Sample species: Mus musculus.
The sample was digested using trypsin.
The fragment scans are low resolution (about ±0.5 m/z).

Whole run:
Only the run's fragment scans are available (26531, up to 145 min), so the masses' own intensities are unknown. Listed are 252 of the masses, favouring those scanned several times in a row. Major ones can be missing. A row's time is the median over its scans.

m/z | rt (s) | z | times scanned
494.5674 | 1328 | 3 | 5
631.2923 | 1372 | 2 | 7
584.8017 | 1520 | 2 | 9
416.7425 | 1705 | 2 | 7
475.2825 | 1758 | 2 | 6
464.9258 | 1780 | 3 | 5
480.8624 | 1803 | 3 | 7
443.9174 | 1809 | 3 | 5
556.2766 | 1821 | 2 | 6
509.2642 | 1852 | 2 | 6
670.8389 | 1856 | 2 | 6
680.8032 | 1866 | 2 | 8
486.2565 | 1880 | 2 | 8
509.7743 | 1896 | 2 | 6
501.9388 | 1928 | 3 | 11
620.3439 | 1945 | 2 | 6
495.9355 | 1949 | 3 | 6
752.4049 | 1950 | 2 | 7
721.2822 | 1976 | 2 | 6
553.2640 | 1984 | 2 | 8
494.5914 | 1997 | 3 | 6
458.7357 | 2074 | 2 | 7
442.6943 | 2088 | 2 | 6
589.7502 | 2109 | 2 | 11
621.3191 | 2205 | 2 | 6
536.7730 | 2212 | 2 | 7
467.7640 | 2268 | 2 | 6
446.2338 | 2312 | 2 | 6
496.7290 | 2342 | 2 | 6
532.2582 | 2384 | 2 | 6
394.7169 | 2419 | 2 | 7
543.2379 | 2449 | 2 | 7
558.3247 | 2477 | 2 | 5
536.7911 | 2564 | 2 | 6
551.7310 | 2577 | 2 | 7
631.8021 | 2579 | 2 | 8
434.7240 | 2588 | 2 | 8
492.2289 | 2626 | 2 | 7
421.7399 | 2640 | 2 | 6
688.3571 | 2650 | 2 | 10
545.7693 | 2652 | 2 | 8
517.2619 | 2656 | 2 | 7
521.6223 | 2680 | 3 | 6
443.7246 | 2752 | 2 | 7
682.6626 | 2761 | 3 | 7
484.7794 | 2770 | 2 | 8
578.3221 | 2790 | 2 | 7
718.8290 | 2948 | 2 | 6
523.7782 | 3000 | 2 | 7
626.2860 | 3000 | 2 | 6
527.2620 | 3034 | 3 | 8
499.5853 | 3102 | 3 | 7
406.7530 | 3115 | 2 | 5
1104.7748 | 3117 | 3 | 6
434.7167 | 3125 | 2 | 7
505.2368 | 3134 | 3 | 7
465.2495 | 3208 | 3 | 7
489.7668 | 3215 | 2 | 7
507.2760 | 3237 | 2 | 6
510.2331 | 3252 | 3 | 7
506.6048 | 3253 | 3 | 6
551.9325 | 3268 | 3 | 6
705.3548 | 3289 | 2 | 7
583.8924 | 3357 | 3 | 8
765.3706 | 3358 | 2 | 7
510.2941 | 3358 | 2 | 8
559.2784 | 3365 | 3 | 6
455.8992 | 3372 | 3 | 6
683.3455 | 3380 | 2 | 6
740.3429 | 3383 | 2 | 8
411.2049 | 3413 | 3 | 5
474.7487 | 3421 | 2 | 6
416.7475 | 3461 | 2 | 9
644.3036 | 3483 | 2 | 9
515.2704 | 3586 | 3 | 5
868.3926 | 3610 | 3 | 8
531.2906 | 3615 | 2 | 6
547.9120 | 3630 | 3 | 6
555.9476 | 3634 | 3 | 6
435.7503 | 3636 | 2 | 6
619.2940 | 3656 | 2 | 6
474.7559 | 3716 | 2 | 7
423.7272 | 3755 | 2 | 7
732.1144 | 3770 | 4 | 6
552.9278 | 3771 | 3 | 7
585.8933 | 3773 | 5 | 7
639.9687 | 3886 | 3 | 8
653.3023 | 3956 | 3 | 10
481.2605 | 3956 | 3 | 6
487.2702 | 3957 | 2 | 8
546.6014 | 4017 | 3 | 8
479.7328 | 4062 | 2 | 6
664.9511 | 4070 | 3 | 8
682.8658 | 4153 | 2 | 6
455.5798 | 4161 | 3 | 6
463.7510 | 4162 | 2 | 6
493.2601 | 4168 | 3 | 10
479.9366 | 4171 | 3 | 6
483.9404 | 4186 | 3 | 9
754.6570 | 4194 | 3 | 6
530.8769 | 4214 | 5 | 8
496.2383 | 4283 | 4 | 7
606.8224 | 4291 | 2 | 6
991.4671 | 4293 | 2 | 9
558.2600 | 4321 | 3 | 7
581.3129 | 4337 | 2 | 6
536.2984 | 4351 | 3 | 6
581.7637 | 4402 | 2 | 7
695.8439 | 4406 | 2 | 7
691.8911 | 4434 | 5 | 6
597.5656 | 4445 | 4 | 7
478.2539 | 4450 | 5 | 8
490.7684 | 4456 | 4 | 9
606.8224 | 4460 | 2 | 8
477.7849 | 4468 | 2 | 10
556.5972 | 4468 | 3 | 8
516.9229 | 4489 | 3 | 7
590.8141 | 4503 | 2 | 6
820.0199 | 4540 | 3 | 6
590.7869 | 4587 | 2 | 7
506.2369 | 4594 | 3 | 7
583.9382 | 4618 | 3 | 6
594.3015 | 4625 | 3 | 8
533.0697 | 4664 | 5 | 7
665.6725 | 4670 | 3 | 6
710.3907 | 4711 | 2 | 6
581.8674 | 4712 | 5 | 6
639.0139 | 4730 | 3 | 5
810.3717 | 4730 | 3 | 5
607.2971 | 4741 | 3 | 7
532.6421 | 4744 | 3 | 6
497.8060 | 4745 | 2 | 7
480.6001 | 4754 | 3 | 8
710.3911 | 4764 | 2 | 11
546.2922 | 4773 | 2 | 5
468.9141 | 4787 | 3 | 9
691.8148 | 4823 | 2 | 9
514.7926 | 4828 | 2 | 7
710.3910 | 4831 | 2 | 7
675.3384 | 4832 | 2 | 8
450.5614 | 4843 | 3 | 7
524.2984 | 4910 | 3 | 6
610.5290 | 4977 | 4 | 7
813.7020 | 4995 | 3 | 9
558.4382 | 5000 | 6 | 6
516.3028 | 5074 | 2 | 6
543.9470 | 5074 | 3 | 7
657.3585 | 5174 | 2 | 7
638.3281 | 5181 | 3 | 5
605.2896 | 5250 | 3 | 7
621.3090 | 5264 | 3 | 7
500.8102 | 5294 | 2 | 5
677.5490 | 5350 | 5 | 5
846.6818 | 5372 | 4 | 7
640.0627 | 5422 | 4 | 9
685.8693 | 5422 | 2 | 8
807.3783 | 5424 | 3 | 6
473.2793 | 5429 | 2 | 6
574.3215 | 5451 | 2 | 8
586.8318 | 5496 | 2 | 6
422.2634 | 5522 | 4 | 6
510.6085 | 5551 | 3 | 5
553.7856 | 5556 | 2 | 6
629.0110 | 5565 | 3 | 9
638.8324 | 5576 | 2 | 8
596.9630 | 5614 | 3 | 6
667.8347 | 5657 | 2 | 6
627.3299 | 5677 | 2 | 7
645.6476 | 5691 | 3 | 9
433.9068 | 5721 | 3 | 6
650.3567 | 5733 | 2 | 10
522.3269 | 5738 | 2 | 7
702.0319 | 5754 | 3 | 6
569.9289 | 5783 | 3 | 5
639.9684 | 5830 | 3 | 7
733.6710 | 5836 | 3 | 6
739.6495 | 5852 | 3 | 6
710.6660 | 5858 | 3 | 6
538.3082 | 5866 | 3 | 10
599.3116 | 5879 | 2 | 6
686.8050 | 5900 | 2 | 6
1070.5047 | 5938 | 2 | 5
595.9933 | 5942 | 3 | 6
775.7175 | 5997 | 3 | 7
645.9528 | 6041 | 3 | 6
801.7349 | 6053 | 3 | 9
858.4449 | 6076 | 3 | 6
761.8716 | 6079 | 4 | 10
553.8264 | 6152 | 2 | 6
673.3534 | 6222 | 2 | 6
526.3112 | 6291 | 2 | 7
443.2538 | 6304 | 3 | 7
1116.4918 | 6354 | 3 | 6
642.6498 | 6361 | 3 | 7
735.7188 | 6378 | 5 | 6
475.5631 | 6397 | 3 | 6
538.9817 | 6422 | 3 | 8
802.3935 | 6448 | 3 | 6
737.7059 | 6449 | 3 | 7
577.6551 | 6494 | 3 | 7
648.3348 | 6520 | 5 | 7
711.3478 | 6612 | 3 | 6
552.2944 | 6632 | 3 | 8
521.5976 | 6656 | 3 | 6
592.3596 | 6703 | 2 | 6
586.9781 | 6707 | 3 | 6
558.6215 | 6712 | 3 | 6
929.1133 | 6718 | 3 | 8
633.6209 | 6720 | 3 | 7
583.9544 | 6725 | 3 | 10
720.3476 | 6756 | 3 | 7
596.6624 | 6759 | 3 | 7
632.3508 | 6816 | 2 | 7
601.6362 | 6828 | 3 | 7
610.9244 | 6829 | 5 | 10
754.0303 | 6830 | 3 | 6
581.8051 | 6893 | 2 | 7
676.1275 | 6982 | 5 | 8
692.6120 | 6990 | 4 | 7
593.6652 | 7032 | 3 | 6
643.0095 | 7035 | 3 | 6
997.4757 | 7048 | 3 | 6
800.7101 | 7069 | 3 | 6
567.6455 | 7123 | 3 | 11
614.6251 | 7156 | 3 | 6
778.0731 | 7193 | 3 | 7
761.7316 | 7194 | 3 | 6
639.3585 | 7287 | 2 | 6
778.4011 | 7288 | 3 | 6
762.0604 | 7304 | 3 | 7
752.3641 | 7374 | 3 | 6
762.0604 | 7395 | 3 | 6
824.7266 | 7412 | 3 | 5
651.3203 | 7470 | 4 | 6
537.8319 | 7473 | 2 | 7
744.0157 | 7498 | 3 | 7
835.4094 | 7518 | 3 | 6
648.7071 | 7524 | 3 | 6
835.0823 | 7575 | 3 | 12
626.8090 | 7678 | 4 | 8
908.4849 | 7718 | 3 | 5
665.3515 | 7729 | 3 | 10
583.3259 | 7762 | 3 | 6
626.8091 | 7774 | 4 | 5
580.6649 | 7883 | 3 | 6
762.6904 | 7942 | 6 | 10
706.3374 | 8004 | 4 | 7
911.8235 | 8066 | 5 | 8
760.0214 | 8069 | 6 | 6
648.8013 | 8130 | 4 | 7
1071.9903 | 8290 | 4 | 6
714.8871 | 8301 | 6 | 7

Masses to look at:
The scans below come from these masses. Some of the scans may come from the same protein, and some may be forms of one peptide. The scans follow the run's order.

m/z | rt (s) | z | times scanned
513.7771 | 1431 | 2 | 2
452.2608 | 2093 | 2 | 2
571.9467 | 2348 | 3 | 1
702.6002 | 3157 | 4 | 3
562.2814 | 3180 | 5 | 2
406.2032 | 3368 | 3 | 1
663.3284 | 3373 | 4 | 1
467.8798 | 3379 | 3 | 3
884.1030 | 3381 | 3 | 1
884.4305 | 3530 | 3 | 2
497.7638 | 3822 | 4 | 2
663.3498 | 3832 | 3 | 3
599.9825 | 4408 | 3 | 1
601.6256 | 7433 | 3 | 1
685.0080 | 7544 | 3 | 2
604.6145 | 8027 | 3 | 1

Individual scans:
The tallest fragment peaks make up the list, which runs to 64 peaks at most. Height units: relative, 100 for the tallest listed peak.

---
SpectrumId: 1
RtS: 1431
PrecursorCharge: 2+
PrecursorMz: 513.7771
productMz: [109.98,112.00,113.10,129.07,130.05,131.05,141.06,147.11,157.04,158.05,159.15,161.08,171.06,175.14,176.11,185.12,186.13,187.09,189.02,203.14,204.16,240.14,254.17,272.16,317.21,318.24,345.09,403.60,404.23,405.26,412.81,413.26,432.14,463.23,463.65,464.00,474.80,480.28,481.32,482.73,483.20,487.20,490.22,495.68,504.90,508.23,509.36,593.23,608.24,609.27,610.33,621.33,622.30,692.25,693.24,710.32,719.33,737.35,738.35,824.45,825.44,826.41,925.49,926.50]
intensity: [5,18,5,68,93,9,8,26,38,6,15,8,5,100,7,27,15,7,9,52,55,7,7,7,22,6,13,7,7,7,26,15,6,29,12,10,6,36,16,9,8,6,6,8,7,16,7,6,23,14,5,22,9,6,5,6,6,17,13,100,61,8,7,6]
Putative peptide: TTSEKYLGK
Match confidence: very strong, 99%
Next best: none found
Fragment annotation: y1-H2O = 129.07 | y1-NH3 = 130.05 | y1 = 147.11 | a2 = 175.14 | b2-H2O = 185.12 | b2 = 203.14 | y2 = 204.16 | b3-H2O = 272.16 | y3 = 317.21 | y7²⁺ = 412.81 | y4-NH3 or y8²⁺ = 463.23 | y4 = 480.28 | y4+i = 481.32 | prec-H2O²⁺ = 504.90 | y5 = 608.24 | b6-H2O = 692.25 | b6 = 710.32 | y6-H2O = 719.33 | y6 = 737.35 | y7 = 824.45 | y7+i = 825.44 | y8 = 925.49

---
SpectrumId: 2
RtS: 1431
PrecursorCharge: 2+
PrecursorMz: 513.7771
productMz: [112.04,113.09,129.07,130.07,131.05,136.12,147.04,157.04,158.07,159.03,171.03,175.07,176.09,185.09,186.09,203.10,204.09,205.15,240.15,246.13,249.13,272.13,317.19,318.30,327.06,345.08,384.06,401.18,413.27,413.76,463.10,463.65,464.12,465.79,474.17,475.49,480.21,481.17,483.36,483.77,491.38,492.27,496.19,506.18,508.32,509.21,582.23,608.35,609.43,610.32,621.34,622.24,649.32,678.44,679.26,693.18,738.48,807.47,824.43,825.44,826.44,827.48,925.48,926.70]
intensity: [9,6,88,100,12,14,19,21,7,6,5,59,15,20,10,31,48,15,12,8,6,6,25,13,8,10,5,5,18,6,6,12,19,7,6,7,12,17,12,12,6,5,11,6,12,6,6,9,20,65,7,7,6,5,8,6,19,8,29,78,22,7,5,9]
Same precursor as scan 1 and at about the same time. The peaks in common include that scan's b2, y1, y2, y3, y4, y5, y7 and y8.
Putative peptide: TTSEKYLGK
Match confidence: very strong, 99%
Next best: none found
Fragment annotation: y1-H2O = 129.07 | y1-NH3 = 130.07 | immonium Y = 136.12 | y1 = 147.04 | a2 = 175.07 | b2-H2O = 185.09 | b2 = 203.10 | y2 = 204.09 | b3-H2O = 272.13 | y3 = 317.19 | b4-H2O = 401.18 | y4 = 480.21 | y5 = 608.35 | b6-NH3 = 693.18 | y7-NH3 = 807.47 | y7 = 824.43 | y8 = 925.48

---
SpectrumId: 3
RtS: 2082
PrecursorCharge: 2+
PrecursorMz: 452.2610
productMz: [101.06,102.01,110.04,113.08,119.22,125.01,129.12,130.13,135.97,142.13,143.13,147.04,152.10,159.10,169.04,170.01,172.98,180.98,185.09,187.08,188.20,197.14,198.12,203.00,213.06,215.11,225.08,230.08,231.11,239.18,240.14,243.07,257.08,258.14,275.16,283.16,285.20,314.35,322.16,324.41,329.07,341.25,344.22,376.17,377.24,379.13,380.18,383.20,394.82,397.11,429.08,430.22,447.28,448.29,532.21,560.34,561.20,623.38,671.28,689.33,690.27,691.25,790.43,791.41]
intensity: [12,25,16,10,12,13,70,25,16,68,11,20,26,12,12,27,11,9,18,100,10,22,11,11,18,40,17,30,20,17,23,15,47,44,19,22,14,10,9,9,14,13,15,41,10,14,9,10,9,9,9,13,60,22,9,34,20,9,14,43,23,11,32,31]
Putative peptide: LTELATQK
Match confidence: very strong, 99%
Next best: none found
Fragment annotation: y1-H2O = 129.12 | y1 = 147.04 | a2 = 187.08 | b2-H2O = 197.14 | b2 = 215.11 | y2-H2O = 257.08 | y2 = 275.16 | b3 = 344.22 | y3 = 376.17 | y3+i = 377.24 | y4-NH3 = 430.22 | y4 = 447.28 | y4+i = 448.29 | y5 = 560.34 | y6 = 689.33 | y6+i = 690.27 | y7 = 790.43

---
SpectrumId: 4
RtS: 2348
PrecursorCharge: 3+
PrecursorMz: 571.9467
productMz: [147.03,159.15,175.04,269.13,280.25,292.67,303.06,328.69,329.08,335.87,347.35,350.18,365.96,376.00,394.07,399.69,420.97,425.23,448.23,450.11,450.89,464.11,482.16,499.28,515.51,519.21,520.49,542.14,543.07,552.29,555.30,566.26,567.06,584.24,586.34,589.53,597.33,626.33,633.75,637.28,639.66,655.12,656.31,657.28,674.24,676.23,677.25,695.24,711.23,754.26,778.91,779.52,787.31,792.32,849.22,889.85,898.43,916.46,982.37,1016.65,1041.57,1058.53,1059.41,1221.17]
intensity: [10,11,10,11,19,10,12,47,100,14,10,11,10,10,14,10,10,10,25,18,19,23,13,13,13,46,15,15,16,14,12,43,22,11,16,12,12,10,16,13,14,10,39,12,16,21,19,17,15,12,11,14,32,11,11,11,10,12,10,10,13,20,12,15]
Putative peptide: RREVDAAEMHAIC(cam)R
Match confidence: very strong, 99%
Next best: none found
Fragment annotation: y1 = 175.04 | b5²⁺ or y5²⁺ = 328.69 | b7²⁺ = 399.69 | b3-NH3 or y11³⁺ = 425.23 | y3 = 448.23 | y4 = 519.21 | prec-H2O³⁺ = 566.26 | b11²⁺ = 633.75 | y11²⁺ = 637.28 | y5 or b5 = 656.31 | y13²⁺ = 779.52 | y6 = 787.31 | y7 = 916.46 | b9 or y9 = 1058.53

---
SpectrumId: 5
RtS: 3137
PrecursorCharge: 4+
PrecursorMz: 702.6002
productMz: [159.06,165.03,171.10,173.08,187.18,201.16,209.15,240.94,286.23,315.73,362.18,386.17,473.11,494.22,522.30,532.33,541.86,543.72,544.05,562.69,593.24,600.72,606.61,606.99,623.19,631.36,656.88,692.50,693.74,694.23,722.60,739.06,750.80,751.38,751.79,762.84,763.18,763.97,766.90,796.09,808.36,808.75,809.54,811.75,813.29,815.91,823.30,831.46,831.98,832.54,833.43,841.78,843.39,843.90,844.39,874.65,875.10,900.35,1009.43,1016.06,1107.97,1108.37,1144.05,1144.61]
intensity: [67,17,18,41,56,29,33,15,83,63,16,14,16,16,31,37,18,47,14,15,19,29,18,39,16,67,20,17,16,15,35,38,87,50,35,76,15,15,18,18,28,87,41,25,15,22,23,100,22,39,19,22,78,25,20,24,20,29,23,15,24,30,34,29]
Putative peptide: SVVVHAGEDDLGKGGNQASLQN(deam)GNAGRR
Match confidence: strong, 90%
Next best: none found
Fragment annotation: a2 = 159.06 | b2 = 187.18 | b3 = 286.23 | y6²⁺ = 315.73 | b5 = 522.30 | y16³⁺ = 543.72 | b6 = 593.24 | y18³⁺ = 600.72 | y14²⁺ = 722.60 | y22³⁺ = 739.06 | y15²⁺ = 750.80 | y23³⁺ = 762.84 | y24³⁺ = 808.75 | y25³⁺ = 841.78 | y17²⁺ = 843.39 | y26³⁺ = 874.65 | y18²⁺ = 900.35 | b10 = 1009.43 | y22²⁺ = 1108.37 | y11 = 1144.61

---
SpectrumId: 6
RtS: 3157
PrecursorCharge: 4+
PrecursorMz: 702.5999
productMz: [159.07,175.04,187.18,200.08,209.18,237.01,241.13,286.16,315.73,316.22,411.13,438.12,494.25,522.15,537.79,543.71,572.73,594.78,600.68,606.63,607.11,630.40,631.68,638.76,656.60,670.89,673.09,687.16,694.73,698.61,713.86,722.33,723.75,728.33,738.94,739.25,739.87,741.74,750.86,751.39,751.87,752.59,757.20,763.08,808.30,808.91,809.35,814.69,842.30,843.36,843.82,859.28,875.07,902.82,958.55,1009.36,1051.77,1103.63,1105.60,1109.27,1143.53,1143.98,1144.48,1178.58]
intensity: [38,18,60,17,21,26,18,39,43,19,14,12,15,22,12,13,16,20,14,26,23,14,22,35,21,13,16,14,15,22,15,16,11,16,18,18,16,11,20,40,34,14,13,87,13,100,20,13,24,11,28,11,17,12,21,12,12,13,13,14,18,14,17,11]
The same precursor as scan 5 and at about the same time. Shared peaks include scan 5's b5, b10, y6²⁺, y14²⁺, y15²⁺, y17²⁺, y22³⁺ and y23³⁺.
Putative peptide: SVVVHAGEDDLGKGGNQASLQN(deam)GNAGRR
Match confidence: strong, 95%
Next best: none found
Fragment annotation: a2 = 159.07 | y1 = 175.04 | b2 = 187.18 | b3 = 286.16 | y6²⁺ = 315.73 | b5 = 522.15 | y6 = 630.40 | y19³⁺ = 638.76 | y14²⁺ = 722.33 | y7-NH3 = 728.33 | y22³⁺ = 739.25 | y15²⁺ = 750.86 | y23³⁺ = 763.08 | y17²⁺ = 843.82 | b10 = 1009.36 | y23²⁺ = 1143.53

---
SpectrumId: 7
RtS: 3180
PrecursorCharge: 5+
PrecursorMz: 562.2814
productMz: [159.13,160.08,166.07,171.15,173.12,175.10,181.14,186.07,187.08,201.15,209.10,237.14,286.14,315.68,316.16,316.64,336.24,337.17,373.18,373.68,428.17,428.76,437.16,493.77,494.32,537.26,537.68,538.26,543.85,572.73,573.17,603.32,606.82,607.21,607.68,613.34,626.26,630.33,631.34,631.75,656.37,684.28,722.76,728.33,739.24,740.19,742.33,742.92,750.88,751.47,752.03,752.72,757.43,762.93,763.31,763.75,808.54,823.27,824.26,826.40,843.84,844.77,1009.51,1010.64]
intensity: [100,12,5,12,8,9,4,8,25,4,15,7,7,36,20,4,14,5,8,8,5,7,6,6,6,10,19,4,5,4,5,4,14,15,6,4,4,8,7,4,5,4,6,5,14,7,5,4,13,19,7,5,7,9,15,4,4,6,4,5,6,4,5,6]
Same neutral mass as scan 6, at another charge and at about the same time. Shared peaks include scan 6's b3, b10, y1, y6, y6²⁺, y15²⁺, y22³⁺ and y23³⁺.
Putative peptide: SVVVHAGEDDLGKGGNQASLQN(deam)GNAGRR
Match confidence: strong, 95%
Next best: SVVVHAGEDDLGKGGNQASLQNGN(deam)AGRR (very weak, 5%)
The fragments leave the site open.
Fragment annotation (best match): a2 = 159.13 | y1 = 175.10 | b2 = 187.08 | b3 = 286.14 | y6²⁺ = 315.68 | y7²⁺ = 373.18 | y10²⁺ = 537.26 | y6-NH3 = 613.34 | y6 = 630.33 | y7-NH3 = 728.33 | y22³⁺ = 739.24 | y15²⁺ = 750.88 | y23³⁺ = 762.93 | b10 = 1009.51

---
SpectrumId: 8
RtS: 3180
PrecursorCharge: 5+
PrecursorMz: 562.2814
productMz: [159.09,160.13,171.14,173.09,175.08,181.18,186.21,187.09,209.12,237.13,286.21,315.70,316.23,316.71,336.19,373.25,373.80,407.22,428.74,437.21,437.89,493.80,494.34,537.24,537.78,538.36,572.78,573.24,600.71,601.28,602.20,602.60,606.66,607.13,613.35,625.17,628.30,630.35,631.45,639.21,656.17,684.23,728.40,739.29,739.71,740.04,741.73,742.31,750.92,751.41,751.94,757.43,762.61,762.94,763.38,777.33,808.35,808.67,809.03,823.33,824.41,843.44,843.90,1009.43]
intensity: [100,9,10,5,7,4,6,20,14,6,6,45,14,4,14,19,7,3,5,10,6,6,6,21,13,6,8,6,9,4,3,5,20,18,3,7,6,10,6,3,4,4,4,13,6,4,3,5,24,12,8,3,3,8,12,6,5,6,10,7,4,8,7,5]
The same precursor as scan 7 and at about the same time. Recurring here: scan 7's b10, y1, y6, y6²⁺, y7²⁺, y10²⁺, y15²⁺ and y22³⁺.
Putative peptide: SVVVHAGEDDLGKGGNQASLQN(deam)GNAGRR
Match confidence: strong, 95%
Next best: none found
Fragment annotation: a2 = 159.09 | y1 = 175.08 | b2 = 187.09 | b3 = 286.21 | y6²⁺ = 315.70 | y7²⁺ = 373.25 | y8²⁺ = 437.21 | y10²⁺ = 537.24 | y18³⁺ = 600.71 | y6-NH3 = 613.35 | y6 = 630.35 | y22³⁺ = 739.29 | y15²⁺ = 750.92 | y17²⁺ = 843.44 | b10 = 1009.43

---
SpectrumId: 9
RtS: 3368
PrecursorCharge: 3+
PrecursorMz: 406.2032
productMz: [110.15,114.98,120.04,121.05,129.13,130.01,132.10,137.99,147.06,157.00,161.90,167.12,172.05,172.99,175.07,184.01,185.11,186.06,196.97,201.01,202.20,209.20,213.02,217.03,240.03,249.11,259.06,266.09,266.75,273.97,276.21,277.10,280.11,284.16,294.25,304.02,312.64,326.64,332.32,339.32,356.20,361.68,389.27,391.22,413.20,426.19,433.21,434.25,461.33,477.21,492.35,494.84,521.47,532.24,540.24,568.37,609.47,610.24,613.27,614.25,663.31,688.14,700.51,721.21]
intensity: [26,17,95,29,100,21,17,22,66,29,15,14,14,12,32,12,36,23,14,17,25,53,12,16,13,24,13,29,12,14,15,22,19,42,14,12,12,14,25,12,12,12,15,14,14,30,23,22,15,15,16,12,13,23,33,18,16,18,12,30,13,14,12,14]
Putative peptide: SNFEEALAAHK
Match confidence: strong, 90%
Next best: none found
Fragment annotation: immonium H = 110.15 | immonium F = 120.04 | y1-H2O = 129.13 | y1 = 147.06 | b2-H2O = 184.01 | b2-NH3 = 185.11 | b2 = 202.20 | y2 = 284.16 | y4 = 426.19 | y6 = 610.24

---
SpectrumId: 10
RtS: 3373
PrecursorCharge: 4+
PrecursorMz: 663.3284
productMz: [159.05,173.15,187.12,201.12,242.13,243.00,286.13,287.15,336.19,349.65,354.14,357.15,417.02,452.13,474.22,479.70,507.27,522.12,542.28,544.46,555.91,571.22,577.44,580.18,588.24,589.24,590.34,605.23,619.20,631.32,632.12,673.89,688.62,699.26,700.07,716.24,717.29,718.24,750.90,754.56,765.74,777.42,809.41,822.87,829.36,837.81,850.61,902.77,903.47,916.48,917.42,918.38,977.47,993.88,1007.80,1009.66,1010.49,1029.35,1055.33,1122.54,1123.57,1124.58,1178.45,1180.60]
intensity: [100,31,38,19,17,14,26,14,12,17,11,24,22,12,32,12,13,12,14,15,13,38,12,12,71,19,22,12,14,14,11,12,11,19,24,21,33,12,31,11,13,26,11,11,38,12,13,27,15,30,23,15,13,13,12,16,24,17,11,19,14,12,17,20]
Against scan 5, this peptide measures about 157.09 Da lighter. The peaks in common include scan 5's b2 and b3. Moved by the same mass, divided by the ion's charge: that scan's y22²⁺ to 1029.35 (y21²⁺ here).
Putative peptide: SVVVHAGEDDLGKGGNQASLQNGNAGR
Match confidence: very strong, 99%
Next best: none found
Fragment annotation: a2 = 159.05 | b2 = 187.12 | b3 = 286.13 | y5 = 474.22 | y6-NH3 = 571.22 | y6 = 588.24 | y6+i = 589.24 | b12²⁺ = 590.34 | b14-H2O²⁺ = 673.89 | y7-NH3 = 699.26 | y7 = 716.24 | y8 = 829.36 | y9 = 916.48 | y21²⁺ = 1029.35 | b11 = 1122.54 | b11+i = 1123.57

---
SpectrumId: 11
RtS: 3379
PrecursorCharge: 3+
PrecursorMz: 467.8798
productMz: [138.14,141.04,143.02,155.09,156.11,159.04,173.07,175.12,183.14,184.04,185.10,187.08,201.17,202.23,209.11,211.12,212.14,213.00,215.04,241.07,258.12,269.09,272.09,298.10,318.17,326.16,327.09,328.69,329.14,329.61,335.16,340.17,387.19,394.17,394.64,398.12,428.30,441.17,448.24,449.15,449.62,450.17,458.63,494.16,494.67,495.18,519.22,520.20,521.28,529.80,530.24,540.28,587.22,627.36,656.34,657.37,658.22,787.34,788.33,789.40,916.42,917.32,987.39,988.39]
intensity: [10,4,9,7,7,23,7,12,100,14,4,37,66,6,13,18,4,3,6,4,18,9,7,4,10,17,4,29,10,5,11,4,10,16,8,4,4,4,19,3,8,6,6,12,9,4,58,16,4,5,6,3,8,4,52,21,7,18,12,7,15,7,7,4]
Against scan 4, this peptide measures about 312.20 Da lighter. Shared peaks include that scan's y1, y3, y4, y6 and y7.
Putative peptide: EVDAAEMHAIC(cam)R
Match confidence: very strong, 99%
Next best: none found
Fragment annotation: y1 = 175.12 | a2 = 201.17 | b2-H2O = 211.12 | y2-NH3 = 318.17 | b3-H2O = 326.16 | y5²⁺ = 328.69 | y2 = 335.16 | a4 = 387.19 | y6²⁺ = 394.17 | y3 = 448.24 | y3+i = 449.15 | y7²⁺ = 458.63 | y8²⁺ = 494.16 | y4 = 519.22 | y4+i = 520.20 | y9²⁺ = 529.80 | y10²⁺ = 587.22 | y5 = 656.34 | y5+i = 657.37 | y6 = 787.34 | y7 = 916.42 | y7+i = 917.32 | y8 = 987.39 | y8+i = 988.39

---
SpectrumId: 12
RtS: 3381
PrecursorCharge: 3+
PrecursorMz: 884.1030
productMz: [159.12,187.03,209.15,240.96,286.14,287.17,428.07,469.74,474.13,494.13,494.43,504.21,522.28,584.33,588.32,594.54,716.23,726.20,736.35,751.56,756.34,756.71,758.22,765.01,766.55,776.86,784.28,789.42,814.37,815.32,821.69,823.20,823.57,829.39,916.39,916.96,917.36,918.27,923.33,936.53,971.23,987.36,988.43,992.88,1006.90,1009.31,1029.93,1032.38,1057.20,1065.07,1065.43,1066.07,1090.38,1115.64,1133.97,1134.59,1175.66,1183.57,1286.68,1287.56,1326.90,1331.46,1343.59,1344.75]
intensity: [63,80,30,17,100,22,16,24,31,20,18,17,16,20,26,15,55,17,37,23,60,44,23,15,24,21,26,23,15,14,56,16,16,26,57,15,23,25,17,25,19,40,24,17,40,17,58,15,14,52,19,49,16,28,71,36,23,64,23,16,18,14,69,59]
Same neutral mass as scan 10, in a different charge state and at about the same time. Recurring here: scan 10's b2, b3, y5, y6, y7, y8 and y9.
Putative peptide: SVVVHAGEDDLGKGGNQASLQNGNAGR
Match confidence: very strong, 99%
Next best: none found
Fragment annotation: a2 = 159.12 | b2 = 187.03 | y4²⁺ = 209.15 | b3 = 286.14 | y5 = 474.13 | y10²⁺ = 494.43 | b5-H2O = 504.21 | b5 = 522.28 | y6 = 588.32 | y7 = 716.23 | y15²⁺ = 736.35 | y16²⁺ = 765.01 | y17²⁺ = 821.69 | b17-H2O²⁺ = 823.57 | y8 = 829.39 | y9 = 916.39 | y19²⁺ = 936.53 | y10 = 987.36 | y10+i = 988.43 | b10 = 1009.31 | y21²⁺ = 1029.93 | b21²⁺ = 1032.38 | y22²⁺ = 1065.07 | y11 = 1115.64 | y23²⁺ = 1133.97 | y13 = 1286.68 | y13+i = 1287.56 | y14 = 1343.59 | y14+i = 1344.75

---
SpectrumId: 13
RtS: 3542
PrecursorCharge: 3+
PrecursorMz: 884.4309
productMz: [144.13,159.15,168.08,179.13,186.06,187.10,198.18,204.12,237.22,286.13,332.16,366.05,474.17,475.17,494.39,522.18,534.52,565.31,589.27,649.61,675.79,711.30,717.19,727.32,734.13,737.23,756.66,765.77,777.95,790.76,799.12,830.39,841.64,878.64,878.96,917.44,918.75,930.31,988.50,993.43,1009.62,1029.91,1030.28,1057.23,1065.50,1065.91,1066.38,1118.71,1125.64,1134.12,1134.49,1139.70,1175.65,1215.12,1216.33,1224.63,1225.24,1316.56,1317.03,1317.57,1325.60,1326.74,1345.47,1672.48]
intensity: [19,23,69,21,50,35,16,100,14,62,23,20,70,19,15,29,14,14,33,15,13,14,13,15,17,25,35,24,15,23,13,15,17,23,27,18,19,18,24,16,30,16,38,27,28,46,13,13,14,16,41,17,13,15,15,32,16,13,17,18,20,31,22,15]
Against scan 12, this peptide measures about 0.98 Da heavier. The peaks in common include that scan's b3, b5, b10, y5 and y21²⁺.
Putative peptide: SVVVHAGEDDLGKGGNQASLQN(deam)GNAGR
Match confidence: strong, 95%
Next best: none found
Fragment annotation: a2 = 159.15 | b3 = 286.13 | y5 = 474.17 | y5+i = 475.17 | b5 = 522.18 | a6 = 565.31 | y6 = 589.27 | b15²⁺ = 711.30 | y7 = 717.19 | y15²⁺ = 737.23 | y23³⁺ = 756.66 | y16²⁺ = 765.77 | y8 = 830.39 | prec-H2O³⁺ = 878.64 | y9 = 917.44 | y10 = 988.50 | b10 = 1009.62 | y21²⁺ = 1030.28 | y22²⁺ = 1065.91 | y23²⁺ = 1134.49

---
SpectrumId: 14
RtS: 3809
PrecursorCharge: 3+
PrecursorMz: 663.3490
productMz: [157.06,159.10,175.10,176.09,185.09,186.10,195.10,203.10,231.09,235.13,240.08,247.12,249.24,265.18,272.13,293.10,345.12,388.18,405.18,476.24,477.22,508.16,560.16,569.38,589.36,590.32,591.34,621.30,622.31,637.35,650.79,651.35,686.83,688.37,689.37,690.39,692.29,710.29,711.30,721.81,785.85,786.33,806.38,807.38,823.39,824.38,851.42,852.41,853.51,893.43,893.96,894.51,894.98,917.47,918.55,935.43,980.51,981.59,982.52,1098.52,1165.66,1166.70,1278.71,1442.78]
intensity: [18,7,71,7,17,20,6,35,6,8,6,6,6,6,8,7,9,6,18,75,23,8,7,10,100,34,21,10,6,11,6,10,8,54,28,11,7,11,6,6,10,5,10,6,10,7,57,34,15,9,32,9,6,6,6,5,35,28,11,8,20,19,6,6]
Compared with scan 1, the neutral mass is about 961.49 Da heavier. Shared peaks include scan 1's b2 and b6. Shifted by that mass, divided by the ion's charge: that scan's y2 to 1165.66 (y10 here), y3 to 1278.71 (y11 here), y7²⁺ to 893.96 (y15²⁺ here).
Putative peptide: TTSEKYLGKEYVIATER
Match confidence: very strong, 99%
Next best: none found
Fragment annotation: y1-H2O = 157.06 | y1 = 175.10 | b2-H2O = 185.09 | b2-NH3 = 186.10 | b2 = 203.10 | b3-H2O = 272.13 | y3-NH3 = 388.18 | y3 = 405.18 | y4 = 476.24 | y4+i = 477.22 | b10²⁺ = 569.38 | y5 = 589.36 | y5+i = 590.32 | b11²⁺ = 650.79 | y6 = 688.37 | y6+i = 689.37 | b6-H2O = 692.29 | b6 = 710.29 | b6+i = 711.30 | y13²⁺ = 785.85 | b7-NH3 = 806.38 | b7-NH3+i = 807.38 | b7 = 823.39 | b7+i = 824.38 | y7 = 851.42 | y7+i = 852.41 | y15²⁺ = 893.96 | y8 = 980.51 | y10 = 1165.66 | y11 = 1278.71

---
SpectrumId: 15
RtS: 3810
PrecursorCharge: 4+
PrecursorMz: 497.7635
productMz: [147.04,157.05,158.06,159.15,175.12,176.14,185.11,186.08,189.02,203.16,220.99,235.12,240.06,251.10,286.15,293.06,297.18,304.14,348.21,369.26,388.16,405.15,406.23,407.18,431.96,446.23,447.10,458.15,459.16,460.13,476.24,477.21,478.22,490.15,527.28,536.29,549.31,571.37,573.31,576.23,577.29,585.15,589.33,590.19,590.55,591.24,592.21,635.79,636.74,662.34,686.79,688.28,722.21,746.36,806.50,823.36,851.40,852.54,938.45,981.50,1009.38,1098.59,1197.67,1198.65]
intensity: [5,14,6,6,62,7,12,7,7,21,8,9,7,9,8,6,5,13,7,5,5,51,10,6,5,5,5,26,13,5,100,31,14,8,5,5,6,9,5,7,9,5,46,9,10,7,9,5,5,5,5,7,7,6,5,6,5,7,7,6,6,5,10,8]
The same neutral mass as scan 14, at another charge and at about the same time. The peaks in common include that scan's b7, y1, y3, y4, y5 and y7.
Putative peptide: TTSEKYLGKEYVIATER
Match confidence: very strong, 99%
Next best: none found
Fragment annotation: y1-H2O = 157.05 | y1 = 175.12 | b2-H2O = 185.11 | b2 or y3²⁺ = 203.16 | y2-H2O = 286.15 | y2 = 304.14 | y3-NH3 = 388.16 | y3 = 405.15 | y3+i = 406.23 | y4-H2O = 458.15 | y4 = 476.24 | y4+i = 477.21 | y5-H2O = 571.37 | y5 = 589.33 | y5+i = 590.19 | b7 = 823.36 | y7 = 851.40

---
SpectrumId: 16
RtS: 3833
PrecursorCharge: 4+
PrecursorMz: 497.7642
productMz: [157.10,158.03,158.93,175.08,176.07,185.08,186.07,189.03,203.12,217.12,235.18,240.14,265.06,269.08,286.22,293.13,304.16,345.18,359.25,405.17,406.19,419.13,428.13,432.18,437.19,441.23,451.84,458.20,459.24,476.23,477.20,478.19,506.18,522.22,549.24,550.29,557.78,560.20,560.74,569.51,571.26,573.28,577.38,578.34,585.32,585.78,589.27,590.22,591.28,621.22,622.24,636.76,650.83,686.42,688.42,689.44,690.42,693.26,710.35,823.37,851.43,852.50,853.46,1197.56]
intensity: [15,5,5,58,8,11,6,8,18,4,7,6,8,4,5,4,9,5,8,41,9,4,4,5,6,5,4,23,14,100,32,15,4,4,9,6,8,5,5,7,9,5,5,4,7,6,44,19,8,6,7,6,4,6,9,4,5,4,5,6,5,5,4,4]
Same neutral mass as scan 14, in a different charge state and at about the same time. Shared peaks include that scan's b10²⁺, b11²⁺, y1, y3, y4, y5, y6 and y7.
Putative peptide: TTSEKYLGKEYVIATER
Match confidence: very strong, 99%
Next best: none found
Fragment annotation: y1-H2O = 157.10 | y1 = 175.08 | b2-H2O = 185.08 | b2 = 203.12 | y2 = 304.16 | y3 = 405.17 | y3+i = 406.19 | b4 = 419.13 | y4-H2O = 458.20 | y4 = 476.23 | y4+i = 477.20 | b10²⁺ = 569.51 | y5-H2O = 571.26 | y5 = 589.27 | y5+i = 590.22 | b11²⁺ = 650.83 | y6 = 688.42 | y6+i = 689.44 | b6-NH3 = 693.26 | b6 = 710.35 | b7 = 823.37 | y7 = 851.43

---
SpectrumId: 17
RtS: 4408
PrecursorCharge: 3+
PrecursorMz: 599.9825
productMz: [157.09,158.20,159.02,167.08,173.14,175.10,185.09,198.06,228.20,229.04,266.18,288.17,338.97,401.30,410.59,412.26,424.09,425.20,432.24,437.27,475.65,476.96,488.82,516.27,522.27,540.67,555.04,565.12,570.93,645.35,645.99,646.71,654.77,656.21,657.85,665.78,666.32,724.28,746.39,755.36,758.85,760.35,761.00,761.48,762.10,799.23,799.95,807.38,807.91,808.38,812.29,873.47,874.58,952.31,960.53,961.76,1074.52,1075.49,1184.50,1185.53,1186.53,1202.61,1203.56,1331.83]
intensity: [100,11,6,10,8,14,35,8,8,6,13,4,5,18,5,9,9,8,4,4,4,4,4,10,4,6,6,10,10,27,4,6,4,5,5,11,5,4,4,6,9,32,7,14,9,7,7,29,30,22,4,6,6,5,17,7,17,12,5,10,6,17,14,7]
Putative peptide: SPPSVKQNSLDEDLIR
Match confidence: very strong, 99%
Next best: none found
Fragment annotation: a2 or y1-H2O = 157.09 | b2-H2O = 167.08 | y1 = 175.10 | b2 = 185.09 | y2 = 288.17 | y3 = 401.30 | y7²⁺ = 437.27 | y4 = 516.27 | y15³⁺ = 570.93 | y5 = 645.35 | y11²⁺ = 665.78 | b7 = 724.28 | y13²⁺ = 758.85 | y6 = 760.35 | y14²⁺ = 807.91 | y7 = 873.47 | y8 = 960.53 | y9 = 1074.52 | y9+i = 1075.49 | y10-NH3 = 1185.53 | y10-NH3+i = 1186.53 | y10 = 1202.61 | y10+i = 1203.56

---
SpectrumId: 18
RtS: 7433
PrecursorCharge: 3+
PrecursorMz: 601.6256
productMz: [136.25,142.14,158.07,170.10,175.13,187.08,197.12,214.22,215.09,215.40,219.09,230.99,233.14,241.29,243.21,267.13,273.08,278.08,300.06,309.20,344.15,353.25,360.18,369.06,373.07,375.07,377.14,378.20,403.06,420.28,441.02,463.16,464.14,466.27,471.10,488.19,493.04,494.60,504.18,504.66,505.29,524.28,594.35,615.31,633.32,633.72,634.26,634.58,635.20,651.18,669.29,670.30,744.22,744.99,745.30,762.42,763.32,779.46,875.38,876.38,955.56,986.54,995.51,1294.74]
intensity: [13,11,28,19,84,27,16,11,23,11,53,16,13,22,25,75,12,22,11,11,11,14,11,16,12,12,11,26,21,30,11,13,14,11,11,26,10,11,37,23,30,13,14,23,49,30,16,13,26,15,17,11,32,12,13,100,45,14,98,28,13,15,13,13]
Putative peptide: none found

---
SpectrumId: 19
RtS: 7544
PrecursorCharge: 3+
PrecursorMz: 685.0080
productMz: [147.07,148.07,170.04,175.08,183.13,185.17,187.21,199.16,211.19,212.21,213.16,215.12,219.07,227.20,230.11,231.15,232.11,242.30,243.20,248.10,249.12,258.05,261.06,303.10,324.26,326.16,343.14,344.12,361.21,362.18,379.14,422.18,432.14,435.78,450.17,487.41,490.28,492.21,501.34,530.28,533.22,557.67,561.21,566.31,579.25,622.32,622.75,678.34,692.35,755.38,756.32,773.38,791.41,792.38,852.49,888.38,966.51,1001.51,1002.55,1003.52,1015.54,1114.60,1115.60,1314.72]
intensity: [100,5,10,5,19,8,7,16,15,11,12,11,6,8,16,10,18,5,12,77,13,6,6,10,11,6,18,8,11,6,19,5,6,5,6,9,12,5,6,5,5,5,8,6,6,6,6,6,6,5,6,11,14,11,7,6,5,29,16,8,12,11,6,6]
Putative peptide: LKQC(cam)SSSPLLEAC(cam)AFLTQ
Match confidence: very strong, 99%
Next best: none found
Fragment annotation: y1 = 147.07 | y2-H2O = 230.11 | b2 = 242.30 | y2 = 248.10 | y3-H2O = 343.14 | y3 = 361.21 | y4-H2O = 490.28 | b9-H2O²⁺ = 492.21 | b9²⁺ = 501.34 | b4 = 530.28 | y5-H2O = 561.21 | y5 = 579.25 | b11²⁺ = 622.32 | b14²⁺ or b7-H2O = 773.38 | b7 = 791.41 | b8 = 888.38 | b9 = 1001.51 | b9+i = 1002.55 | b10 = 1114.60 | b10+i = 1115.60 | b12 = 1314.72

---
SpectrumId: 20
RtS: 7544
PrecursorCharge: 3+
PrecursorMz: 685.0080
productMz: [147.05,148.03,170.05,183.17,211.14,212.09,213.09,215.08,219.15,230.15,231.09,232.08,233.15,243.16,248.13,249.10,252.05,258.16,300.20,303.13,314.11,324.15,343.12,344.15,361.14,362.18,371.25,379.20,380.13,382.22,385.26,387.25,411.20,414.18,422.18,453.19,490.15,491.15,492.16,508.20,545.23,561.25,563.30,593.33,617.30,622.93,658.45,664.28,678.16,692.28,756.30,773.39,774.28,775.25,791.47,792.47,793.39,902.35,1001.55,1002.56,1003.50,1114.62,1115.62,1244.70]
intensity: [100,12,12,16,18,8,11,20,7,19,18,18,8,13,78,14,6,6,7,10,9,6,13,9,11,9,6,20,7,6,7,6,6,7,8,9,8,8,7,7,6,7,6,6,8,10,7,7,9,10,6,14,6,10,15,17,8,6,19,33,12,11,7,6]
The same precursor as scan 19 and at about the same time. The peaks in common include scan 19's b7, b9, b10, y1, y2 and y3.
Putative peptide: LKQC(cam)SSSPLLEAC(cam)AFLTQ
Match confidence: strong, 90%
Next best: none found
Fragment annotation: y1 = 147.05 | y2-H2O = 230.15 | y2 = 248.13 | y3-H2O = 343.12 | y3 = 361.14 | y4 = 508.20 | y5-H2O = 561.25 | b5 = 617.30 | b7-H2O or b14²⁺ = 773.39 | b7 = 791.47 | y7-H2O = 792.47 | b9 = 1001.55 | b10 = 1114.62 | b10+i = 1115.62 | y11-H2O = 1244.70

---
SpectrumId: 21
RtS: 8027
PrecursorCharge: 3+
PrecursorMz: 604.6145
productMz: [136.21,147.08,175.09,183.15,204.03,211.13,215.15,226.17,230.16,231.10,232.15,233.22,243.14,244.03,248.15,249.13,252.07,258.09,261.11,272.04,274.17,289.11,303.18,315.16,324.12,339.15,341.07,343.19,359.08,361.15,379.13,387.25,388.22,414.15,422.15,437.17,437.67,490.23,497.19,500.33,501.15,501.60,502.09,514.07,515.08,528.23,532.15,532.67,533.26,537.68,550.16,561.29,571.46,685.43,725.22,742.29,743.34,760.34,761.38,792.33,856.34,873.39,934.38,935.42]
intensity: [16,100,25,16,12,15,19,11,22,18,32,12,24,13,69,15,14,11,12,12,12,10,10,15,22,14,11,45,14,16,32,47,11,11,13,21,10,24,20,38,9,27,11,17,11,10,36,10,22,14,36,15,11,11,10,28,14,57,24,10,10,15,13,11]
Compared with scan 19, this peptide measures about 241.18 Da lighter. Shared peaks include that scan's y1, y2 and y3. Shifted by that mass: scan 19's b4 to 289.11 (b2 here), b7 to 550.16 (b5 here), b9 to 760.34 (b7 here), b10 to 873.39 (b8 here).
Putative peptide: QC(cam)SSSPLLEAC(cam)AFLTQ
Match confidence: strong, 90%
Next best: none found
Fragment annotation: y1 = 147.08 | y2-H2O = 230.16 | b4²⁺ = 232.15 | y2 = 248.15 | a2 = 261.11 | b2-NH3 = 272.04 | b2 = 289.11 | b3-NH3 = 359.08 | y3 = 361.15 | b8²⁺ = 437.17 | y4-H2O = 490.23 | b5-H2O = 532.15 | b5 = 550.16 | y5-H2O = 561.29 | b7-H2O = 742.29 | b7-H2O+i = 743.34 | b7 = 760.34 | b7+i = 761.38 | b8 = 873.39

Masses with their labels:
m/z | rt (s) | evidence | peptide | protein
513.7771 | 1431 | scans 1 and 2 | TTSEKYLGK | Ltf
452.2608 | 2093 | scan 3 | LTELATQK | Obp1b
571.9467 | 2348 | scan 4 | RREVDAAEMHAIC(cam)R | Sod3
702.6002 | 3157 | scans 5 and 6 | SVVVHAGEDDLGKGGNQASLQN(deam)GNAGRR | Sod3
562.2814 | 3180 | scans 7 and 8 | SVVVHAGEDDLGKGGNQASLQN(deam)GNAGRR | Sod3
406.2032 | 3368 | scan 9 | SNFEEALAAHK | P4hb
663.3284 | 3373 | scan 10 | SVVVHAGEDDLGKGGNQASLQNGNAGR | Sod3
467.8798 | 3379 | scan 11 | EVDAAEMHAIC(cam)R | Sod3
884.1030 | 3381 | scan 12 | SVVVHAGEDDLGKGGNQASLQNGNAGR | Sod3
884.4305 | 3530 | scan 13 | SVVVHAGEDDLGKGGNQASLQN(deam)GNAGR | Sod3
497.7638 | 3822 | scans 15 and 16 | TTSEKYLGKEYVIATER | Ltf
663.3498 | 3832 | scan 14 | TTSEKYLGKEYVIATER | Ltf
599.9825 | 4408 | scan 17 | SPPSVKQNSLDEDLIR | Uba1
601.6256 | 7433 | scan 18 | unknown | -
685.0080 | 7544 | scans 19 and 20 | LKQC(cam)SSSPLLEAC(cam)AFLTQ | Ltf
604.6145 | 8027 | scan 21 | QC(cam)SSSPLLEAC(cam)AFLTQ | Ltf

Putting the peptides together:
- Scans 1, 2, 14, 15, 16, 19, 20 and 21: 4 peptides of Lactotransferrin (Ltf, P08071). These scans cover residues 673-707 of its 707 residues.
- Scans 4, 5, 6, 7, 8, 10, 11, 12 and 13: 4 peptides of Extracellular superoxide dismutase [Cu-Zn] (Sod3, O09164). These scans cover residues 65-78 and 191-218 of its 251 residues.